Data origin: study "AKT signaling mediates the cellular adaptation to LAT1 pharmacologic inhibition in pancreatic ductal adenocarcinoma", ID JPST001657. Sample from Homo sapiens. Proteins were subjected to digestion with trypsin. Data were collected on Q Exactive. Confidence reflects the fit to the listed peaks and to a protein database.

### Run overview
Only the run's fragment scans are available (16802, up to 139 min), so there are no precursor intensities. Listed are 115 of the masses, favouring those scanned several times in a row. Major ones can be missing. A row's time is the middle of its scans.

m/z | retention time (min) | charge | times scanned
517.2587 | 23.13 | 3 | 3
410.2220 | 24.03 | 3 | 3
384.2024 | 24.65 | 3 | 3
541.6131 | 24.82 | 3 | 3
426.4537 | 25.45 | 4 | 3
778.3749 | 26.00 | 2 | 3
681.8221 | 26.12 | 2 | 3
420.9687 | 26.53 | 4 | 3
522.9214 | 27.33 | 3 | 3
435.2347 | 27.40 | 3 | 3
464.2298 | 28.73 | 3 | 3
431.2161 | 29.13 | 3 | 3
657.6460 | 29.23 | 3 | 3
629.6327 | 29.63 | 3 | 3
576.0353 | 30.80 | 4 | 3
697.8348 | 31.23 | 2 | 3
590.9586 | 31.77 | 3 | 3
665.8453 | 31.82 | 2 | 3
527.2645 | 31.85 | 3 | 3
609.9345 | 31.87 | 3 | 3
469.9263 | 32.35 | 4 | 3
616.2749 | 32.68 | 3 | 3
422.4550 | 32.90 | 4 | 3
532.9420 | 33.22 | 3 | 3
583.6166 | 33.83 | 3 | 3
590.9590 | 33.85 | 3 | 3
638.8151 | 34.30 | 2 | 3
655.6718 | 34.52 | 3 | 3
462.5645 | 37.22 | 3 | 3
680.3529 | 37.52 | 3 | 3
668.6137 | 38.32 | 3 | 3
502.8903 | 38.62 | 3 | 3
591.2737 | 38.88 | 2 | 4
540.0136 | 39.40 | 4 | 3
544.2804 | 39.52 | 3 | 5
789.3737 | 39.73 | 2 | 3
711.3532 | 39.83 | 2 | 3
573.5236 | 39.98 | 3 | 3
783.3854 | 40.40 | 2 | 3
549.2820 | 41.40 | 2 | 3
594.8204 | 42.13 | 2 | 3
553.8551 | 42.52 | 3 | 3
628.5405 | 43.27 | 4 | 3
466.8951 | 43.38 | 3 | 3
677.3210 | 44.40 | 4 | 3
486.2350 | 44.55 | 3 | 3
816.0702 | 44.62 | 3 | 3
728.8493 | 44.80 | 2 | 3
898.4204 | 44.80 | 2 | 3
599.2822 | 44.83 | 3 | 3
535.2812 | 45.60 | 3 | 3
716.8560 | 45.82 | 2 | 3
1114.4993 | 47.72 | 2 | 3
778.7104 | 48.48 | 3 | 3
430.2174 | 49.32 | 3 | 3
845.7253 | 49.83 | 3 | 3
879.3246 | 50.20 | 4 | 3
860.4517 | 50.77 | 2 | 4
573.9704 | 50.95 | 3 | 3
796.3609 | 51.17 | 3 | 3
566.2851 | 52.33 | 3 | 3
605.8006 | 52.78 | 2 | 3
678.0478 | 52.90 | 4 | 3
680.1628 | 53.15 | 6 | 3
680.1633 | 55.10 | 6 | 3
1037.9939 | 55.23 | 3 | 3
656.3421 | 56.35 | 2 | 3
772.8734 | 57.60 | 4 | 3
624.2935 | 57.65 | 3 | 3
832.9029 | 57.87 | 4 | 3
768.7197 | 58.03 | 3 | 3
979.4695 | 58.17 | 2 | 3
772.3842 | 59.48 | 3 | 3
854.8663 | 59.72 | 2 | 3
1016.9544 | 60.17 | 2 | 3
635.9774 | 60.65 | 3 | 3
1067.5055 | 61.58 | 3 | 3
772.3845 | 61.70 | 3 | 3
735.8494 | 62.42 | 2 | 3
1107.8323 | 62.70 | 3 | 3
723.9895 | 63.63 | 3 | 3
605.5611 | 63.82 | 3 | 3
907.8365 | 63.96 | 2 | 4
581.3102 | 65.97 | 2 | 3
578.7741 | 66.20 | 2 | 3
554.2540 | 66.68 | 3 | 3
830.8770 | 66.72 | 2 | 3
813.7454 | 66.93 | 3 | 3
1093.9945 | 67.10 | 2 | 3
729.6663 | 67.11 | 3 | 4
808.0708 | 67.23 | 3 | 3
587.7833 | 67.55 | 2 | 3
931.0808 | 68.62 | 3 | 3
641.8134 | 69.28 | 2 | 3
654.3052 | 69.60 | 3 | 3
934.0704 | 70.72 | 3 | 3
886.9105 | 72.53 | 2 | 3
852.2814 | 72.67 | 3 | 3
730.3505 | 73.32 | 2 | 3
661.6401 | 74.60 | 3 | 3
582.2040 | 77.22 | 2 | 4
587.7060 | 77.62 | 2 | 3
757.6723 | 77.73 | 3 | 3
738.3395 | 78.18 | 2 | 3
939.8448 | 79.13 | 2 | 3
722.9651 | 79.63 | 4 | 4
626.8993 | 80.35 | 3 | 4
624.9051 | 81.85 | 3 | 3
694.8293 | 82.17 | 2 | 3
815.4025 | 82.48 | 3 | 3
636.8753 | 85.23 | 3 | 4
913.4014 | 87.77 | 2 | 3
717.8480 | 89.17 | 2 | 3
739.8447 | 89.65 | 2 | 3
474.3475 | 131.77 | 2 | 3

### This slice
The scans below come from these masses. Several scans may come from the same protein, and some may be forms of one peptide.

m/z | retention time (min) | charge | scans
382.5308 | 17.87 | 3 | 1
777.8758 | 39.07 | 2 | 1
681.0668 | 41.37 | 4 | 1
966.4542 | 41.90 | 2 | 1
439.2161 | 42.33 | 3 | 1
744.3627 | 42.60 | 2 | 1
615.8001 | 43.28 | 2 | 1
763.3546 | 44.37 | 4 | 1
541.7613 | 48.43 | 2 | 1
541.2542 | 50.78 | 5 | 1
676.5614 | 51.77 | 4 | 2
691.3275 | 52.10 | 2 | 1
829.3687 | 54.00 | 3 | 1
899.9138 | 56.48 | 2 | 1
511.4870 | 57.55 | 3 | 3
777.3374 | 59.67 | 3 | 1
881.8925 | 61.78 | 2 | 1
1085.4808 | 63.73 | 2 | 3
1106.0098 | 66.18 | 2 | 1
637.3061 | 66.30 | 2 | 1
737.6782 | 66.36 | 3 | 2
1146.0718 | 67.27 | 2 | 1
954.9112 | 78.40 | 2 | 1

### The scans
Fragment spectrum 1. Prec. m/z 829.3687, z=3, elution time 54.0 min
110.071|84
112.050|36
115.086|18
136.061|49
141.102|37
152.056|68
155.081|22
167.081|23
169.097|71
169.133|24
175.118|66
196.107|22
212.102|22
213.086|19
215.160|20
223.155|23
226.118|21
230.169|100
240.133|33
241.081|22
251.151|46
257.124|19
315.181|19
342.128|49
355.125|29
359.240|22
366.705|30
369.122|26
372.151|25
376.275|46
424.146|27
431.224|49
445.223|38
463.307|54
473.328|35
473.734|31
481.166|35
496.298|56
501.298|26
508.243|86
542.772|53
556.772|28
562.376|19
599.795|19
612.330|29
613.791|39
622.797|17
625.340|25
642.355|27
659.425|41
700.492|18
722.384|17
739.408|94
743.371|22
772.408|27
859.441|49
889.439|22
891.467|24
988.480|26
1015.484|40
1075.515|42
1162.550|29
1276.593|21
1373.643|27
Identified fragments: immonium H (110.071), y1 (175.118), cleaved tag (230.169), b2++ (251.151), b3++ (315.181), y3 (359.240), b5++ (445.223), b6++ (473.734), y4 (496.298), b2 (501.298), b7-H3PO4++ (508.243), b8-H3PO4++ (556.772), b3-NH3 (612.330), b9-H3PO4++ (613.791), y5 (625.340), b4-NH3 (743.371), y6 (772.408), y7 (859.441), b5 (889.439), y8 (988.480), b7-H3PO4 (1015.484), y9 (1075.515), y10 (1162.550), y11 (1276.593), y12 (1373.643)
Proposed sequence: [TMT6plex]-RDQMEGS[Phospho]PNSSESFEHIAR
Posterior probability: 0.99

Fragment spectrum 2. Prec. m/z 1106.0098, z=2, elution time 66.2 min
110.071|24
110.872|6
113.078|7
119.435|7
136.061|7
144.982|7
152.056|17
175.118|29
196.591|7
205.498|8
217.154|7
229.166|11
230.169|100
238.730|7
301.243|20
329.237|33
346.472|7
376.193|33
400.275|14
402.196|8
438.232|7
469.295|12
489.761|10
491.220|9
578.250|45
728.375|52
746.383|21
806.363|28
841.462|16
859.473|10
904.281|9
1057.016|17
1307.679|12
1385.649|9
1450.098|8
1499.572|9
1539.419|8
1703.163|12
Identified fragments: immonium H (110.071), y1 (175.118), cleaved tag (230.169), a1 (301.243), b1 (329.237), y3 (376.193), b2 (400.275), b3-H3PO4 (469.295), y4 (491.220), y5 (578.250), b6-H3PO4 (728.375), y7 (806.363), b7-H3PO4 (841.462), parent-H3PO4++ (1057.016), b11-H3PO4 (1307.679), y12 (1385.649)
Proposed sequence: [TMT6plex]-VAS[Phospho]GSDLHLTDIDSDSNR
Posterior probability: 0.75
Close rivals: [TMT6plex]-VASGS[Phospho]DLHLTDIDSDSNR [0.15]
These differ only in where the modification sits.

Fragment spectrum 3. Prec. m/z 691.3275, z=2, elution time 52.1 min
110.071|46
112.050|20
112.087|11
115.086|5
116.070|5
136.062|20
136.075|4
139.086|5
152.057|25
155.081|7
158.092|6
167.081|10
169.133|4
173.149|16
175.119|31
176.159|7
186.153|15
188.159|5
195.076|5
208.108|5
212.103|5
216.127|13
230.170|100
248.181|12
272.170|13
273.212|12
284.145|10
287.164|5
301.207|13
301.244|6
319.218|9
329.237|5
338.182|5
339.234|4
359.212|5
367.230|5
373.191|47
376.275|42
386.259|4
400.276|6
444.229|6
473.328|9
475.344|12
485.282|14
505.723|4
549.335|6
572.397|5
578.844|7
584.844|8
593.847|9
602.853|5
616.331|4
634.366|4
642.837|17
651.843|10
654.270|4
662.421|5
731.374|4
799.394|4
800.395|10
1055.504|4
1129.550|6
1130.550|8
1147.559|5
Identified fragments: immonium R-NH3 (112.087), y1-NH3 (158.092), y1 (175.119), cleaved tag (230.170), a1 (273.212), b1 (301.207), y4 (485.282), b3 (616.331), b5-H3PO4 (799.394)
Proposed sequence: [TMT6plex]-AWENS[Phospho]PNVR
Posterior probability: 0.90

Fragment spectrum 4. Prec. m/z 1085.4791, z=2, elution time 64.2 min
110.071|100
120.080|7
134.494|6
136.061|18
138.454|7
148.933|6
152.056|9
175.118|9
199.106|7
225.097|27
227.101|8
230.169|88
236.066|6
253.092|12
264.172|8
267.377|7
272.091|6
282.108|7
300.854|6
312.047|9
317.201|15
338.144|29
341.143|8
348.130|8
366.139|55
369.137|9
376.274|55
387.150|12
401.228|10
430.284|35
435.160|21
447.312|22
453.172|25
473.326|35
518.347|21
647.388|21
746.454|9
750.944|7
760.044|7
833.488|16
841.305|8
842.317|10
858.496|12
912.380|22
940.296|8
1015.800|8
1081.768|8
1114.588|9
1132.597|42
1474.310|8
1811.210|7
Identified fragments: immonium H (110.071), immonium F (120.080), int. HS (225.097), cleaved tag (230.169), int. DH (253.092), a3 (338.144), b3-H2O (348.130), b3 (366.139), y1 (376.274), int. PSDS (387.150), y2-NH3 (430.284), b4-H2O (435.160), y2 (447.312), b4 (453.172), y3 (518.347), y4 (647.388), y5 (746.454), y6 (833.488), b8-H3PO4 (841.305), y9-H2O (1114.588), y9 (1132.597)
Proposed sequence: [Acetyl]-ADHSFS[Phospho]DGVPSDSVEAAK[TMT6plex]
Posterior probability: 0.90
Close rivals: [Acetyl]-ADHS[Phospho]FSDGVPSDSVEAAK[TMT6plex] [0.05]
These differ only in where the modification sits.

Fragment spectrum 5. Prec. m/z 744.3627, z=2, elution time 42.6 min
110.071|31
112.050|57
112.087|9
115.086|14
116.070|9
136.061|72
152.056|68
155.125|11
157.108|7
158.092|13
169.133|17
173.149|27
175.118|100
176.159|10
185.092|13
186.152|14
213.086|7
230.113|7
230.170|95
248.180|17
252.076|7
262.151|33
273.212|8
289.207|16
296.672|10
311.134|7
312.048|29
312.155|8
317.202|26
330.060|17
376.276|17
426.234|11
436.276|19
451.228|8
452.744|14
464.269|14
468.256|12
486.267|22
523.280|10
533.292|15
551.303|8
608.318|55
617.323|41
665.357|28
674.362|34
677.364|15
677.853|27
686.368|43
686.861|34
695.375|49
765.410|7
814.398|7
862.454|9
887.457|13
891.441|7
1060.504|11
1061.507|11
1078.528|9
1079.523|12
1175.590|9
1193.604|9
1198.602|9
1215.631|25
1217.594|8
Identified fragments: immonium R-NH3 (112.087), y1-H2O (157.108), y1-NH3 (158.092), y1 (175.118), cleaved tag (230.170), a1 (289.207), int. PVD (312.155), b1 (317.202), a2 (436.276), b6-H3PO4++ (452.744), b2 (464.269), y4-H2O (468.256), y4 (486.267), b3-H2O (533.292), b3 (551.303), b9-H3PO4++ (608.318), parent-H3PO4++ (695.375), b9-H3PO4 (1215.631)
Proposed sequence: [TMT6plex]-SFSS[Phospho]QRPVDR
Posterior probability: 0.90
Close rivals: [TMT6plex]-SFS[Phospho]SQRPVDR [0.05]
These differ only in where the modification sits.

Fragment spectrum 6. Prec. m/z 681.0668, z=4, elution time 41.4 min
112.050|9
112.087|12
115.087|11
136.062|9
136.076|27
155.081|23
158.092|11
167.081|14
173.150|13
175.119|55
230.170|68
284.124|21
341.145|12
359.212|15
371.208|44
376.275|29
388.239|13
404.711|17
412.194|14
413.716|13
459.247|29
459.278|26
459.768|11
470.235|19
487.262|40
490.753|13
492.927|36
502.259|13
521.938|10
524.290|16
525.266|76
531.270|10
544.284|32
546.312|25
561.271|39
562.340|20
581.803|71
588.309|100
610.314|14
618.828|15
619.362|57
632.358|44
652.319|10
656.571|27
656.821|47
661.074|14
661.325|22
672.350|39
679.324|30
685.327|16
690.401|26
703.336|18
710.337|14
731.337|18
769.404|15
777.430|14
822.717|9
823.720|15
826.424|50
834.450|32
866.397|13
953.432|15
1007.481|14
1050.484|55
Identified fragments: immonium R-NH3 (112.087), immonium Y (136.076), y1-NH3 (158.092), y1 (175.119), cleaved tag (230.170), b1 (359.212), b8+++ (459.247), b4++ (459.768), y4-NH3 (470.235), y4 (487.262), b9+++ (502.259), b5++ (524.290), b3 (561.271), b6++ (581.803), y5 (588.309), b7++ (610.314), parent-H3PO4++++ (656.571), parent-H3PO4++++ 13C (656.821), y6-H2O (685.327), y6 (703.336), y13-H3PO4++ (731.337), y7 (866.397), y8 (953.432), y9 (1050.484)
Proposed sequence: [TMT6plex]-ESDK[TMT6plex]EDGRES[Phospho]PSYDTPSQR
Posterior probability: 0.99

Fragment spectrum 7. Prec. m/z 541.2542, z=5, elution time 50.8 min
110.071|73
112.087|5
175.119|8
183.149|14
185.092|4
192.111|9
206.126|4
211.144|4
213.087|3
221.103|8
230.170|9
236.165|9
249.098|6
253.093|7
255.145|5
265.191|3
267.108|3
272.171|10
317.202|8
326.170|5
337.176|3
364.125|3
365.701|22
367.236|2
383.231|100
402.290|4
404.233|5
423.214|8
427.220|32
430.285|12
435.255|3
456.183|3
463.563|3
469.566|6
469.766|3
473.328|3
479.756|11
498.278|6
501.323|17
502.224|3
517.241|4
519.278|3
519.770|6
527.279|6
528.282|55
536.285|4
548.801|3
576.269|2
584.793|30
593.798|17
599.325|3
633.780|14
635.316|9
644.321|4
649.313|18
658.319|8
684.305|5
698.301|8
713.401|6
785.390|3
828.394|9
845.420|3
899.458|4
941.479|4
Identified fragments: immonium H (110.071), immonium R-NH3 (112.087), y1 (175.119), int. PL-CO (183.149), int. PD-CO (185.092), int. PL (211.144), int. PD (213.087), cleaved tag (230.170), int. EH-H2O (249.098), int. HD (253.093), y2-NH3 (255.145), int. EH (267.108), y2 (272.171), b1 (317.202), int. DPL (326.170), y6++ (365.701), a2 (402.290), y7++ (423.214), b2 (430.285), b6++ (435.255), b7-H3PO4++ (469.766), a3 (473.328), y8++ (479.756), y4-NH3 (498.278), b3 (501.323), y9-H2O++ (519.278), y9-NH3++ (519.770), b8-H3PO4++ (527.279), y9++ (528.282), b8++ (576.269), b9-H3PO4++ (584.793), y5-NH3 (599.325), b9++ (633.780), b10-H3PO4++ (649.313), b10++ (698.301), b5 (713.401), y7-NH3 (828.394), y7 (845.420), y8-NH3 (941.479)
Proposed sequence: [TMT6plex]-SLAPDRS[Phospho]DDEHDPLDNTSRPR
Posterior probability: 0.99

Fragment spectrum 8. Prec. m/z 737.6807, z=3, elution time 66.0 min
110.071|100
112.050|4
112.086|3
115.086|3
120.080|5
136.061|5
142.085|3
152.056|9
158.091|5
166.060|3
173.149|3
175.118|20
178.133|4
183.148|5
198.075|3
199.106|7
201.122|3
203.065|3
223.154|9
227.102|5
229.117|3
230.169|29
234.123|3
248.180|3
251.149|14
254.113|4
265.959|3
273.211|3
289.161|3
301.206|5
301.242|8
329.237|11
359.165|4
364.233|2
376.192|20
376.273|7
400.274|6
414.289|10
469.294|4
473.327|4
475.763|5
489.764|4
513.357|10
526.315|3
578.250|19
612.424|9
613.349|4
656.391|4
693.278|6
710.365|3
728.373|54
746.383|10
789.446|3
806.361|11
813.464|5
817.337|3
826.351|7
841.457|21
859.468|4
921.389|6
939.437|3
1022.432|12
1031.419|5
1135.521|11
Identified fragments: immonium H (110.071), immonium R-NH3 (112.086), y1-NH3 (158.091), y1 (175.118), int. DL-CO (201.122), int. SD (203.065), int. LH-CO (223.154), int. DL (229.117), cleaved tag (230.169), int. LH (251.149), y2 (289.161), a1 (301.242), b1 (329.237), y3-NH3 (359.165), int. LHL (364.233), y3 (376.192), b2 (400.274), b3-H3PO4 (469.294), b8-H3PO4++ (489.764), b4-H3PO4 (526.315), y5 (578.250), b5-H3PO4 (613.349), y6 (693.278), b6-H3PO4 (728.373), y7 (806.361), b6 (826.351), b7-H3PO4 (841.457), y8 (921.389), b7 (939.437), y9 (1022.432), y10 (1135.521)
Proposed sequence: [TMT6plex]-VAS[Phospho]GSDLHLTDIDSDSNR
Posterior probability: 0.80
Close rivals: [TMT6plex]-VASGS[Phospho]DLHLTDIDSDSNR [0.10]
These differ only in where the modification sits.

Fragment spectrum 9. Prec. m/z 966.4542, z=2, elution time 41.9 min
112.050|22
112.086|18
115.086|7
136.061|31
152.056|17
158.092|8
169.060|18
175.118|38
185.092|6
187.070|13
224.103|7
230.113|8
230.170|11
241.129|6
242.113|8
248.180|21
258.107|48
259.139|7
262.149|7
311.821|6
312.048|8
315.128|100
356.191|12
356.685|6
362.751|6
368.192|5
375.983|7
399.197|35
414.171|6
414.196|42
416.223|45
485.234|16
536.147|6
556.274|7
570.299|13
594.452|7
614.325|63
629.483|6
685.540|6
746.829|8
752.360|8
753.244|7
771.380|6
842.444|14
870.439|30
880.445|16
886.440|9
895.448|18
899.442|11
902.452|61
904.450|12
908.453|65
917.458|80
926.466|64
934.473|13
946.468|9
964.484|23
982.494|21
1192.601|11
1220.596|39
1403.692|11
Identified fragments: immonium R-NH3 (112.086), y1-NH3 (158.092), b2-H2O (169.060), y1 (175.118), int. PS (185.092), b2 (187.070), int. PGS-H2O (224.103), a3 (230.113), int. PGS (242.113), b3 (258.107), y2 (262.149), b4 (315.128), y4-NH3 (399.197), b5 (414.196), y4 (416.223), b6 (485.234), b7 (556.274), y6 (614.325), a10 (842.444), b10 (870.439), parent-H3PO4++ (917.458), y10-H3PO4 (964.484), b14-H3PO4 (1220.596)
Proposed sequence: [Acetyl]-SGAGVAAGTRPPSS[Phospho]PTPGSR
Posterior probability: 0.90

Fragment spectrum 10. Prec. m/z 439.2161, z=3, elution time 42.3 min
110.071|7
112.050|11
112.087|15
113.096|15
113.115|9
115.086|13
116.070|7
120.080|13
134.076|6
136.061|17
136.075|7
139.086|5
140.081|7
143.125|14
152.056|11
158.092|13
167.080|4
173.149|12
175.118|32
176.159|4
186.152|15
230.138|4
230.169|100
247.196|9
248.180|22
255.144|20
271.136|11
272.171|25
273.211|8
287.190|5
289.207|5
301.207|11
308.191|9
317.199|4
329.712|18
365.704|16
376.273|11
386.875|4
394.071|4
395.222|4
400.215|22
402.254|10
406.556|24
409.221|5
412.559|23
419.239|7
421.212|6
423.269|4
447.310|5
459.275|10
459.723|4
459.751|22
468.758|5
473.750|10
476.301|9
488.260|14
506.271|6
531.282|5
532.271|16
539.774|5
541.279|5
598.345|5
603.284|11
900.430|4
Identified fragments: immonium R-NH3 (112.087), immonium F (120.080), y1-NH3 (158.092), y1 (175.118), cleaved tag (230.169), y2-NH3 (255.144), y2 (272.171), a1 (273.211), b1 (301.207), b4++ (308.191), b5++ (365.704), b6-H3PO4++ (400.215), b2 (402.254), parent-H3PO4+++ (406.556), y3 (419.239), b3 (459.275), b7-H3PO4++ (473.750), y4-H3PO4 (488.260), b4-NH3 (598.345), y5-H3PO4 (603.284)
Proposed sequence: [TMT6plex]-ATGRDS[Phospho]FPR
Posterior probability: 0.99

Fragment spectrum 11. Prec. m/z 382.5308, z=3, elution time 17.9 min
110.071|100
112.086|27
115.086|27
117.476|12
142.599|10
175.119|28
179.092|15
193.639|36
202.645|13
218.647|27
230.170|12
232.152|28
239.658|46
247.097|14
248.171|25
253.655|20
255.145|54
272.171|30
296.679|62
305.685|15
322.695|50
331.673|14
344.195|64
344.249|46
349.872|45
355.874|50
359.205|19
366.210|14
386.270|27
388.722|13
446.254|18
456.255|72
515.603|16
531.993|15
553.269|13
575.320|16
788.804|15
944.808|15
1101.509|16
Identified fragments: no assignments
Proposed sequence: no peptide assigned

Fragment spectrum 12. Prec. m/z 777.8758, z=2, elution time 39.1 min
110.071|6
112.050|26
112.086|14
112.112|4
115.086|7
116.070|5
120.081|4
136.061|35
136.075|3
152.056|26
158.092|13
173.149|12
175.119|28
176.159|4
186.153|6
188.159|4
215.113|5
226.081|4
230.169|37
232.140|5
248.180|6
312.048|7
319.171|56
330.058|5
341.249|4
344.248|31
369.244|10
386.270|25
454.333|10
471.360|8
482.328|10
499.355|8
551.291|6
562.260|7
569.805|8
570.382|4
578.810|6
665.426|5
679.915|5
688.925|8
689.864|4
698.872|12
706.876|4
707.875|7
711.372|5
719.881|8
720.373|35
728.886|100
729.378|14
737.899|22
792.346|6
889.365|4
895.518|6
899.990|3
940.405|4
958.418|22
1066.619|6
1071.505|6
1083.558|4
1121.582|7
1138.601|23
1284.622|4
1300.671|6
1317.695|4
Identified fragments: immonium R-NH3 (112.086), y1-NH3 (158.092), y1 (175.119), y2-NH3 (215.113), cleaved tag (230.169), y2 (232.140), y3 (319.171), b1 (386.270), a2 (471.360), b2-NH3 (482.328), b2 (499.355), y5 (562.260), b8-H3PO4++ (569.805), b4-H3PO4 (665.426), parent-H3PO4++ (728.886), y7 (792.346), b6-H3PO4 (895.518), y9-H3PO4 (958.418), y10-H3PO4 (1071.505), b8-H3PO4 (1138.601)
Proposed sequence: [TMT6plex]-RLPS[Phospho]TEQDSGR
Posterior probability: 0.98

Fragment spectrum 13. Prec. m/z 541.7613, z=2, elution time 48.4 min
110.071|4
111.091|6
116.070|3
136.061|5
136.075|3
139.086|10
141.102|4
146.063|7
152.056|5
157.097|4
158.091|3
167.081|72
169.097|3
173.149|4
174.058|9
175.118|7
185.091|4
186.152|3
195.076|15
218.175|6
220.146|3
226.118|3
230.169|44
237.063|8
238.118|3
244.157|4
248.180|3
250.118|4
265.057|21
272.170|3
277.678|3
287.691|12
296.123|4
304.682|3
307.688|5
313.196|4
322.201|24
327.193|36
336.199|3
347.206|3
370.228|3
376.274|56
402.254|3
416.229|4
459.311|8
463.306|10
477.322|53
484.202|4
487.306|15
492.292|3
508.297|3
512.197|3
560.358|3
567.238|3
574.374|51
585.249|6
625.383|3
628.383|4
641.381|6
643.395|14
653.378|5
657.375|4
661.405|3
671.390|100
Identified fragments: a1 (146.063), b1 (174.058), cleaved tag (230.169), y4-H3PO4++ (322.201), y1 (376.274), y2-H2O (459.311), y2 (477.322), y3 (574.374), y4-H3PO4 (643.395)
Proposed sequence: [Acetyl]-MAPS[Phospho]PTK[TMT6plex]
Posterior probability: 0.99

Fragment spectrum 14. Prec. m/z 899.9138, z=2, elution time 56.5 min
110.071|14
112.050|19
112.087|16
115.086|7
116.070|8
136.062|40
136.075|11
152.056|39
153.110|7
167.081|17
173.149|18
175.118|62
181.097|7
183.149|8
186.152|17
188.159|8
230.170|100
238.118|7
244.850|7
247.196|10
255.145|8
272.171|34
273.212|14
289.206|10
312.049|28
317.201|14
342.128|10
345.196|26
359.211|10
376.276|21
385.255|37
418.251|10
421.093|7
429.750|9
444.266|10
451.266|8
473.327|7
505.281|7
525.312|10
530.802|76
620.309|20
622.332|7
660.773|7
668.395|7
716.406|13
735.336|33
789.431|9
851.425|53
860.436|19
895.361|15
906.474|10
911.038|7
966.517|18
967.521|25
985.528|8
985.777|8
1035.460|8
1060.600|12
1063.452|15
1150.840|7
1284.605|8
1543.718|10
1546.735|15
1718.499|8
Identified fragments: immonium R-NH3 (112.087), y1 (175.118), cleaved tag (230.170), a1 (289.206), b1 (317.201), y3 (385.255), b2 (418.251), b3 (505.281), y5-H3PO4 (525.312), b4 (620.309), b5 (735.336), b6 (895.361), y9-H3PO4 (966.517), a8 (1035.460), b8 (1063.452)
Proposed sequence: [TMT6plex]-STSDDC[Carbamidomethyl]PAIGT[Phospho]PLR
Posterior probability: 0.98

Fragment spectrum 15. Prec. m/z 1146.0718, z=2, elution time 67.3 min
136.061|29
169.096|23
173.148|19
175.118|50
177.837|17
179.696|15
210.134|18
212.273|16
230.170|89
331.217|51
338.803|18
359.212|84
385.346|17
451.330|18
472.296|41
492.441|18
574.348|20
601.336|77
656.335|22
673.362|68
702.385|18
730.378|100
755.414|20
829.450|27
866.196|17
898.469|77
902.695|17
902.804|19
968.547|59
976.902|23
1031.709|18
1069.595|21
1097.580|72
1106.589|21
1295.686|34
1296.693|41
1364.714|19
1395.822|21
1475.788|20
Identified fragments: int. PA (169.096), y1 (175.118), cleaved tag (230.170), a1 (331.217), b1 (359.212), b2 (472.296), b3 (601.336), y6-NH3 (656.335), y6 (673.362), a4 (702.385), b4 (730.378), b5 (829.450), b6-H3PO4 (898.469), y9 (968.547), y10 (1069.595), y12 (1295.686), y12 13C (1296.693), y13-H3PO4 (1364.714)
Proposed sequence: [TMT6plex]-ELEEVS[Phospho]PETPVVPATTQR
Posterior probability: 0.99

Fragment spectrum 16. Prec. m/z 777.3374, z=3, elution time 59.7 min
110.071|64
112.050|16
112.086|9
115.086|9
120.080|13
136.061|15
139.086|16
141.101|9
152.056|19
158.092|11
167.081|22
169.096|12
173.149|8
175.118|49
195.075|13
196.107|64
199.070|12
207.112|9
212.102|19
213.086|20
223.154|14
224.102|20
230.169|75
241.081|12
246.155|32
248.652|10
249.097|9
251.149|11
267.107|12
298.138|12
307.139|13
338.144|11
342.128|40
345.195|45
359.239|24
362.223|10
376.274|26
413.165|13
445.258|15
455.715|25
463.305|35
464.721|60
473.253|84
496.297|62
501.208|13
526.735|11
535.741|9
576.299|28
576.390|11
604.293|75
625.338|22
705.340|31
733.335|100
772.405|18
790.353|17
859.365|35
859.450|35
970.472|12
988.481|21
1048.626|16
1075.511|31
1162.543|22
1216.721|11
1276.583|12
Relative to scan 1, the neutral mass is about 156.09 Da lighter. Shared peaks include that scan's y3, y4, y5, y6, y8, y9, y10 and y11. Shifted by that mass: scan 1's b2 to 345.195 (b1 here), b5 to 733.335 (b4 here).
Identified fragments: immonium H (110.071), immonium R-NH3 (112.086), immonium F (120.080), y1-NH3 (158.092), y1 (175.118), int. PN (212.102), int. HI-CO (223.154), cleaved tag (230.169), y2 (246.155), y4++ (248.652), int. EH-H2O (249.097), int. HI (251.149), int. EH (267.107), b1 (345.195), y3 (359.239), a2 (445.258), b2 (473.253), y4 (496.297), int. SFEH (501.208), a3 (576.299), b3 (604.293), y5 (625.338), a4 (705.340), b4 (733.335), y6 (772.405), b5 (790.353), y8-H2O (970.472), y8 (988.481), y9 (1075.511), y10 (1162.543), y11 (1276.583)
Proposed sequence: [TMT6plex]-DQMEGS[Phospho]PNSSESFEHIAR
Posterior probability: 0.99

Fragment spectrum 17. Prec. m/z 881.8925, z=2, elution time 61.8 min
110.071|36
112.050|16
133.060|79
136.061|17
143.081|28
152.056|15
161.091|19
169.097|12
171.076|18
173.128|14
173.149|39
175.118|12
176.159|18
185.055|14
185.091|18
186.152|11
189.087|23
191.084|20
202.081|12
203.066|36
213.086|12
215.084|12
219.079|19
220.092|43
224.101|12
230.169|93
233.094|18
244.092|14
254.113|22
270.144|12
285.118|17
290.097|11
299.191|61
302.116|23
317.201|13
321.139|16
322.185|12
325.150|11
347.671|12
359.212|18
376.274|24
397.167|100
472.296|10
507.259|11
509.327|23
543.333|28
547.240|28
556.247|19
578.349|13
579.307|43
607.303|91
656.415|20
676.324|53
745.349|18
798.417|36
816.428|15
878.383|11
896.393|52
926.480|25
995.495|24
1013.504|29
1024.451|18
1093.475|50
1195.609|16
Identified fragments: y1 (133.060), int. TS-CO (161.091), int. TS-H2O (171.076), int. TS (189.087), int. SM-CO (191.084), y2-H2O (202.081), y2-NH3 (203.066), int. MT-H2O (215.084), int. SM (219.079), y2 (220.092), cleaved tag (230.169), int. MT (233.094), int. DQ (244.092), int. SSD (290.097), y3 (321.139), b1 (397.167), b3-H3PO4 (509.327), a3 (579.307), b3 (607.303), b4-H2O (676.324), b6-H3PO4 (798.417), b6-H2O (878.383), b6 (896.393), b7-H3PO4 (926.480), b8-H3PO4 (1013.504), b7 (1024.451), b8-H2O (1093.475)
Proposed sequence: [TMT6plex]-S[Phospho]PISSDQSLSMTSN
Posterior probability: 0.99

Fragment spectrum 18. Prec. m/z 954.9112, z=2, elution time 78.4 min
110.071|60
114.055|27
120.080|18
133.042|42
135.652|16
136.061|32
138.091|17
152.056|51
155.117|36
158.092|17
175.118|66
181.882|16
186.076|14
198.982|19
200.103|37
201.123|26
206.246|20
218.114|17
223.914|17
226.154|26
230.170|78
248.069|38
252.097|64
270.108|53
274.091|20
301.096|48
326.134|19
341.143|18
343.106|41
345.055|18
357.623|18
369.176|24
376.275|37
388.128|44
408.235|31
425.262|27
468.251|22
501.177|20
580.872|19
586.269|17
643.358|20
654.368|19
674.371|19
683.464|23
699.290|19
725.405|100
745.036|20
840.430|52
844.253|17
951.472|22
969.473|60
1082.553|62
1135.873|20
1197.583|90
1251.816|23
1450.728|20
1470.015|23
Identified fragments: immonium H (110.071), b1 (114.055), immonium C(cam) (133.042), y1-NH3 (158.092), y1 (175.118), b3-H2O (343.106), y3-NH3 (408.235), y3 (425.262), b5-H3PO4 (501.177), y5 (654.368), y6 (725.405), y7 (840.430), y8 (969.473), y9 (1082.553), y10 (1197.583), y13-H3PO4 (1450.728)
Proposed sequence: [Acetyl]-ASC[Carbamidomethyl]AS[Phospho]IDIEDATQHLR
Posterior probability: 0.75
Close rivals: [Acetyl]-AS[Phospho]C[Carbamidomethyl]ASIDIEDATQHLR [0.20]
These differ only in where the modification sits.

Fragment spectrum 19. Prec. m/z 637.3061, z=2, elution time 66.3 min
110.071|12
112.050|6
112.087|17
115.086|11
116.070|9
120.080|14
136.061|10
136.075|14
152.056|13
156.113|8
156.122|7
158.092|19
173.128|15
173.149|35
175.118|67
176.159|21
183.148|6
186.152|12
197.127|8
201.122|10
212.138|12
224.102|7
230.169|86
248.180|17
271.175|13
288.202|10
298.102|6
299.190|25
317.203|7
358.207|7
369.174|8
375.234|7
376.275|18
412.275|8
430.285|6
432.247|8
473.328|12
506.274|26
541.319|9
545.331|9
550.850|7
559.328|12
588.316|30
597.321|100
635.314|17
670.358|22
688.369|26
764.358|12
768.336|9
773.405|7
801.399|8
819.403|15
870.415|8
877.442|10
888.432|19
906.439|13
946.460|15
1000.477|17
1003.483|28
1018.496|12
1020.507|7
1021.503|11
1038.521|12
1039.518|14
Identified fragments: immonium R-NH3 (112.087), y1-NH3 (158.092), y1 (175.118), cleaved tag (230.169), y2-NH3 (271.175), y2 (288.202), y3-NH3 (358.207), a1 (369.174), y3 (375.234), b2-H3PO4 (412.275), y4 (506.274), b3-H3PO4 (541.319), parent-H3PO4++ (588.316), y5 (635.314), b4-H3PO4 (670.358), y6 (764.358), b4 (768.336), b5-H3PO4 (801.399), y7 (877.442), b6-H3PO4 (888.432)
Proposed sequence: [TMT6plex]-S[Phospho]LEEMSLR
Posterior probability: 0.99

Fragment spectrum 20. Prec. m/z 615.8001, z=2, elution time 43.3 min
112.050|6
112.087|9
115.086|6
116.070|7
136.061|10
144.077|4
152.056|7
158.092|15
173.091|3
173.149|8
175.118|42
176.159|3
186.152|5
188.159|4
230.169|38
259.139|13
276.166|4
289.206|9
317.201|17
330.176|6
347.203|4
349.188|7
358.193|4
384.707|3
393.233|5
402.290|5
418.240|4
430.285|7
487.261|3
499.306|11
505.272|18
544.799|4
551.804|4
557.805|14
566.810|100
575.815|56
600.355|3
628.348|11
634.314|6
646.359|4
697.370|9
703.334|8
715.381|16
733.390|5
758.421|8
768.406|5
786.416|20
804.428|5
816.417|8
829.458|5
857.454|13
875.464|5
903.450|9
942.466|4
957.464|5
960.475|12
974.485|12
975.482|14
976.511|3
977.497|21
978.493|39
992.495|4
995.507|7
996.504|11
Identified fragments: immonium R-NH3 (112.087), y1-NH3 (158.092), int. AT (173.091), y1 (175.118), cleaved tag (230.169), y2-NH3 (259.139), y2 (276.166), a1 (289.206), b1 (317.201), y3-NH3 (330.176), y3 (347.203), a2 (402.290), y4 (418.240), b2 (430.285), y5-H2O (487.261), b3-H3PO4 (499.306), y5 (505.272), parent-H3PO4++ (566.810), b4-H3PO4 (628.348), y6 (634.314), y7-H3PO4 (703.334), b5-H3PO4 (715.381), b6-H3PO4 (786.416), y8-H3PO4 (816.417), b7-H3PO4 (857.454)
Proposed sequence: [TMT6plex]-SLS[Phospho]ESAATR
Posterior probability: 0.95

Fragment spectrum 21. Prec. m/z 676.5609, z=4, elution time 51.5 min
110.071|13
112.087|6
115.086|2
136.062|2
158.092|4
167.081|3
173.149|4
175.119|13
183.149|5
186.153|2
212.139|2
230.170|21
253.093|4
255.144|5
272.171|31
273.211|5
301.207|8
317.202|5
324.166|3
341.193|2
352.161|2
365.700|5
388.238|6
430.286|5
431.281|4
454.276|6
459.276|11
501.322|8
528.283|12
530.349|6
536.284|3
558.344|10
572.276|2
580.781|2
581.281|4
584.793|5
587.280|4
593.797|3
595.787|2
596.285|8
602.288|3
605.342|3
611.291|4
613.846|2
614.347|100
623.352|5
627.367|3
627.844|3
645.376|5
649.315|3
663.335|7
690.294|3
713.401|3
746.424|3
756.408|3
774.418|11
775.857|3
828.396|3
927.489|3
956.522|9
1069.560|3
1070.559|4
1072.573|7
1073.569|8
Identified fragments: immonium H (110.071), immonium R-NH3 (112.087), y1-NH3 (158.092), y1 (175.119), cleaved tag (230.170), y2-NH3 (255.144), y2 (272.171), b1 (317.202), int. SRP (341.193), y6++ (365.700), b2 (430.286), b3 (501.322), y9++ (528.283), b9-H3PO4++ (584.793), b10-H3PO4++ (649.315), b5 (713.401), y7-NH3 (828.396)
Proposed sequence: [TMT6plex]-SLAPDRS[Phospho]DDEHDPLDNTSRPR selected as M+1
Posterior probability: 0.95

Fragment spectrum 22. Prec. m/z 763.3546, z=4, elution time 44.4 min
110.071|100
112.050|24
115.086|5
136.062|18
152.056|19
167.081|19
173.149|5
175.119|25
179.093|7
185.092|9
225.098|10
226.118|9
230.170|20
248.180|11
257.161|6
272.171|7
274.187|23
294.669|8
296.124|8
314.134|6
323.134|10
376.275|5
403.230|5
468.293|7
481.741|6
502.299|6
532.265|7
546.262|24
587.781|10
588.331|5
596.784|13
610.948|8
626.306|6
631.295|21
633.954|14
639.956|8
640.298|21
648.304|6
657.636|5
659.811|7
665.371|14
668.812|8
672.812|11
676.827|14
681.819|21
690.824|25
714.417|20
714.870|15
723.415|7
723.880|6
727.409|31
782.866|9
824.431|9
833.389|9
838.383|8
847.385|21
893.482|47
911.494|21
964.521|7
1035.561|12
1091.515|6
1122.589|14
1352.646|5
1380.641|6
Identified fragments: immonium H (110.071), int. PS-H2O (167.081), y1 (175.119), int. PS (185.092), int. HS (225.098), int. PQ (226.118), cleaved tag (230.170), y2-NH3 (257.161), y2 (274.187), b3++ (294.669), int. PSE-H2O (296.124), int. PSE (314.134), y3 (403.230), b7++ (481.741), y4 (502.299), b8++ (546.262), b9-H2O++ (587.781), b3 (588.331), b9++ (596.784), b15+++ (610.948), b10-H2O++ (631.295), b16+++ (639.956), b10++ (640.298), b11-H2O++ (681.819), b11++ (690.824), y6 (727.409), b13++ (782.866), b14-H2O++ (838.383), b14++ (847.385), y8-H3PO4 (893.482), y9-H3PO4 (964.521), y10-H3PO4 (1035.561), b8 (1091.515), y11-H3PO4 (1122.589), a11 (1352.646), b11 (1380.641)
Proposed sequence: [TMT6plex]-SRDESASETSTPSEHSAAPS[Phospho]PQVEVR
Posterior probability: 0.99

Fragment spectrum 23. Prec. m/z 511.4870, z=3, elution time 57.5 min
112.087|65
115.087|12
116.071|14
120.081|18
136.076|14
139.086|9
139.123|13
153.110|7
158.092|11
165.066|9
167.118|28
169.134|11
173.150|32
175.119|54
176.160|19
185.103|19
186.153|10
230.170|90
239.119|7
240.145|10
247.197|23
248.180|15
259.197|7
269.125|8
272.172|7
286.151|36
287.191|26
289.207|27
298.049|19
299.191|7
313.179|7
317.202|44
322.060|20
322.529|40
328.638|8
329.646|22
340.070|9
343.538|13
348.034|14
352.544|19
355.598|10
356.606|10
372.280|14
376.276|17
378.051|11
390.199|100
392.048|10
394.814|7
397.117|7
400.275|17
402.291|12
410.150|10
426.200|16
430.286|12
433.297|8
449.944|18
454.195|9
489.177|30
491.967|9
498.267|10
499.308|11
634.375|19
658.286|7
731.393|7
Identified fragments: no assignments
Proposed sequence: no peptide assigned

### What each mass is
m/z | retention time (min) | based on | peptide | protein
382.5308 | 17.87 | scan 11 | unknown | -
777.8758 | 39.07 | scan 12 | [TMT6plex]-RLPS[Phospho]TEQDSGR | HIVEP1
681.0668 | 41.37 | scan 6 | [TMT6plex]-ESDK[TMT6plex]EDGRES[Phospho]PSYDTPSQR | SLC4A7
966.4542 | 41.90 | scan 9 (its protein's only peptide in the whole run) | [Acetyl]-SGAGVAAGTRPPSS[Phospho]PTPGSR | CCDC74A (or a close relative) (rests on one peptide)
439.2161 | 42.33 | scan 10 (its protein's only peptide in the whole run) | [TMT6plex]-ATGRDS[Phospho]FPR | BDP1 (rests on one peptide)
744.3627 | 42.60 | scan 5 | [TMT6plex]-SFSS[Phospho]QRPVDR (site uncertain) | PRRC2C
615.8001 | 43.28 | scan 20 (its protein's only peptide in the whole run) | [TMT6plex]-SLS[Phospho]ESAATR | RGS12 (rests on one peptide)
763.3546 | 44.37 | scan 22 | [TMT6plex]-SRDESASETSTPSEHSAAPS[Phospho]PQVEVR | MYO18A
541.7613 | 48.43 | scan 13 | [Acetyl]-MAPS[Phospho]PTK[TMT6plex] | a variant or close relative of RNPS1
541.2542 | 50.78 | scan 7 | [TMT6plex]-SLAPDRS[Phospho]DDEHDPLDNTSRPR | MYO18A
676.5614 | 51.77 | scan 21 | [TMT6plex]-SLAPDRS[Phospho]DDEHDPLDNTSRPR selected as M+1 | MYO18A
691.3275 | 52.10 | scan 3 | [TMT6plex]-AWENS[Phospho]PNVR | PRRC2C
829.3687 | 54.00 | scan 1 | [TMT6plex]-RDQMEGS[Phospho]PNSSESFEHIAR | PRRC2C
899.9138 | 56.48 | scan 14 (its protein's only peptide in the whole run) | [TMT6plex]-STSDDC[Carbamidomethyl]PAIGT[Phospho]PLR | MED1 (rests on one peptide)
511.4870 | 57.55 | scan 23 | unknown | -
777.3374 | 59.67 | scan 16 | [TMT6plex]-DQMEGS[Phospho]PNSSESFEHIAR | PRRC2C
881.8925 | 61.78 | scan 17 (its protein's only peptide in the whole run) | [TMT6plex]-S[Phospho]PISSDQSLSMTSN | MED1 (rests on one peptide)
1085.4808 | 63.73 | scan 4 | [Acetyl]-ADHSFS[Phospho]DGVPSDSVEAAK[TMT6plex] (site uncertain) | NAP1L4
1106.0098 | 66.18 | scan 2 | [TMT6plex]-VAS[Phospho]GSDLHLTDIDSDSNR (site uncertain) | MYO18A
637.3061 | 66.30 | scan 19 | [TMT6plex]-S[Phospho]LEEMSLR | MYO18A
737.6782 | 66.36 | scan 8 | [TMT6plex]-VAS[Phospho]GSDLHLTDIDSDSNR (site uncertain) | MYO18A
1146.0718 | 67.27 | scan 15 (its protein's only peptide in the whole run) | [TMT6plex]-ELEEVS[Phospho]PETPVVPATTQR | PLEC (rests on one peptide)
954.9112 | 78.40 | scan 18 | [Acetyl]-ASC[Carbamidomethyl]AS[Phospho]IDIEDATQHLR (site uncertain) | EDC4

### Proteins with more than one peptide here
- Scans 1, 3, 5 and 16: 4 peptides of Protein PRRC2C (PRRC2C, Q9Y520). These scans cover residues 773-791, 1542-1551 and 2256-2264 of its 2896 residues.
- Scans 2, 7, 8, 19, 21 and 22: 4 peptides of Unconventional myosin-XVIIIa (MYO18A, Q92614). These scans cover residues 35-42, 70-87, 145-170 and 2014-2034 of its 2054 residues.
- Scans 14 and 17: 2 peptides of Mediator of RNA polymerase II transcription subunit 1 (MED1, Q15648). These scans cover residues 795-808 and 1536-1549 of its 1581 residues.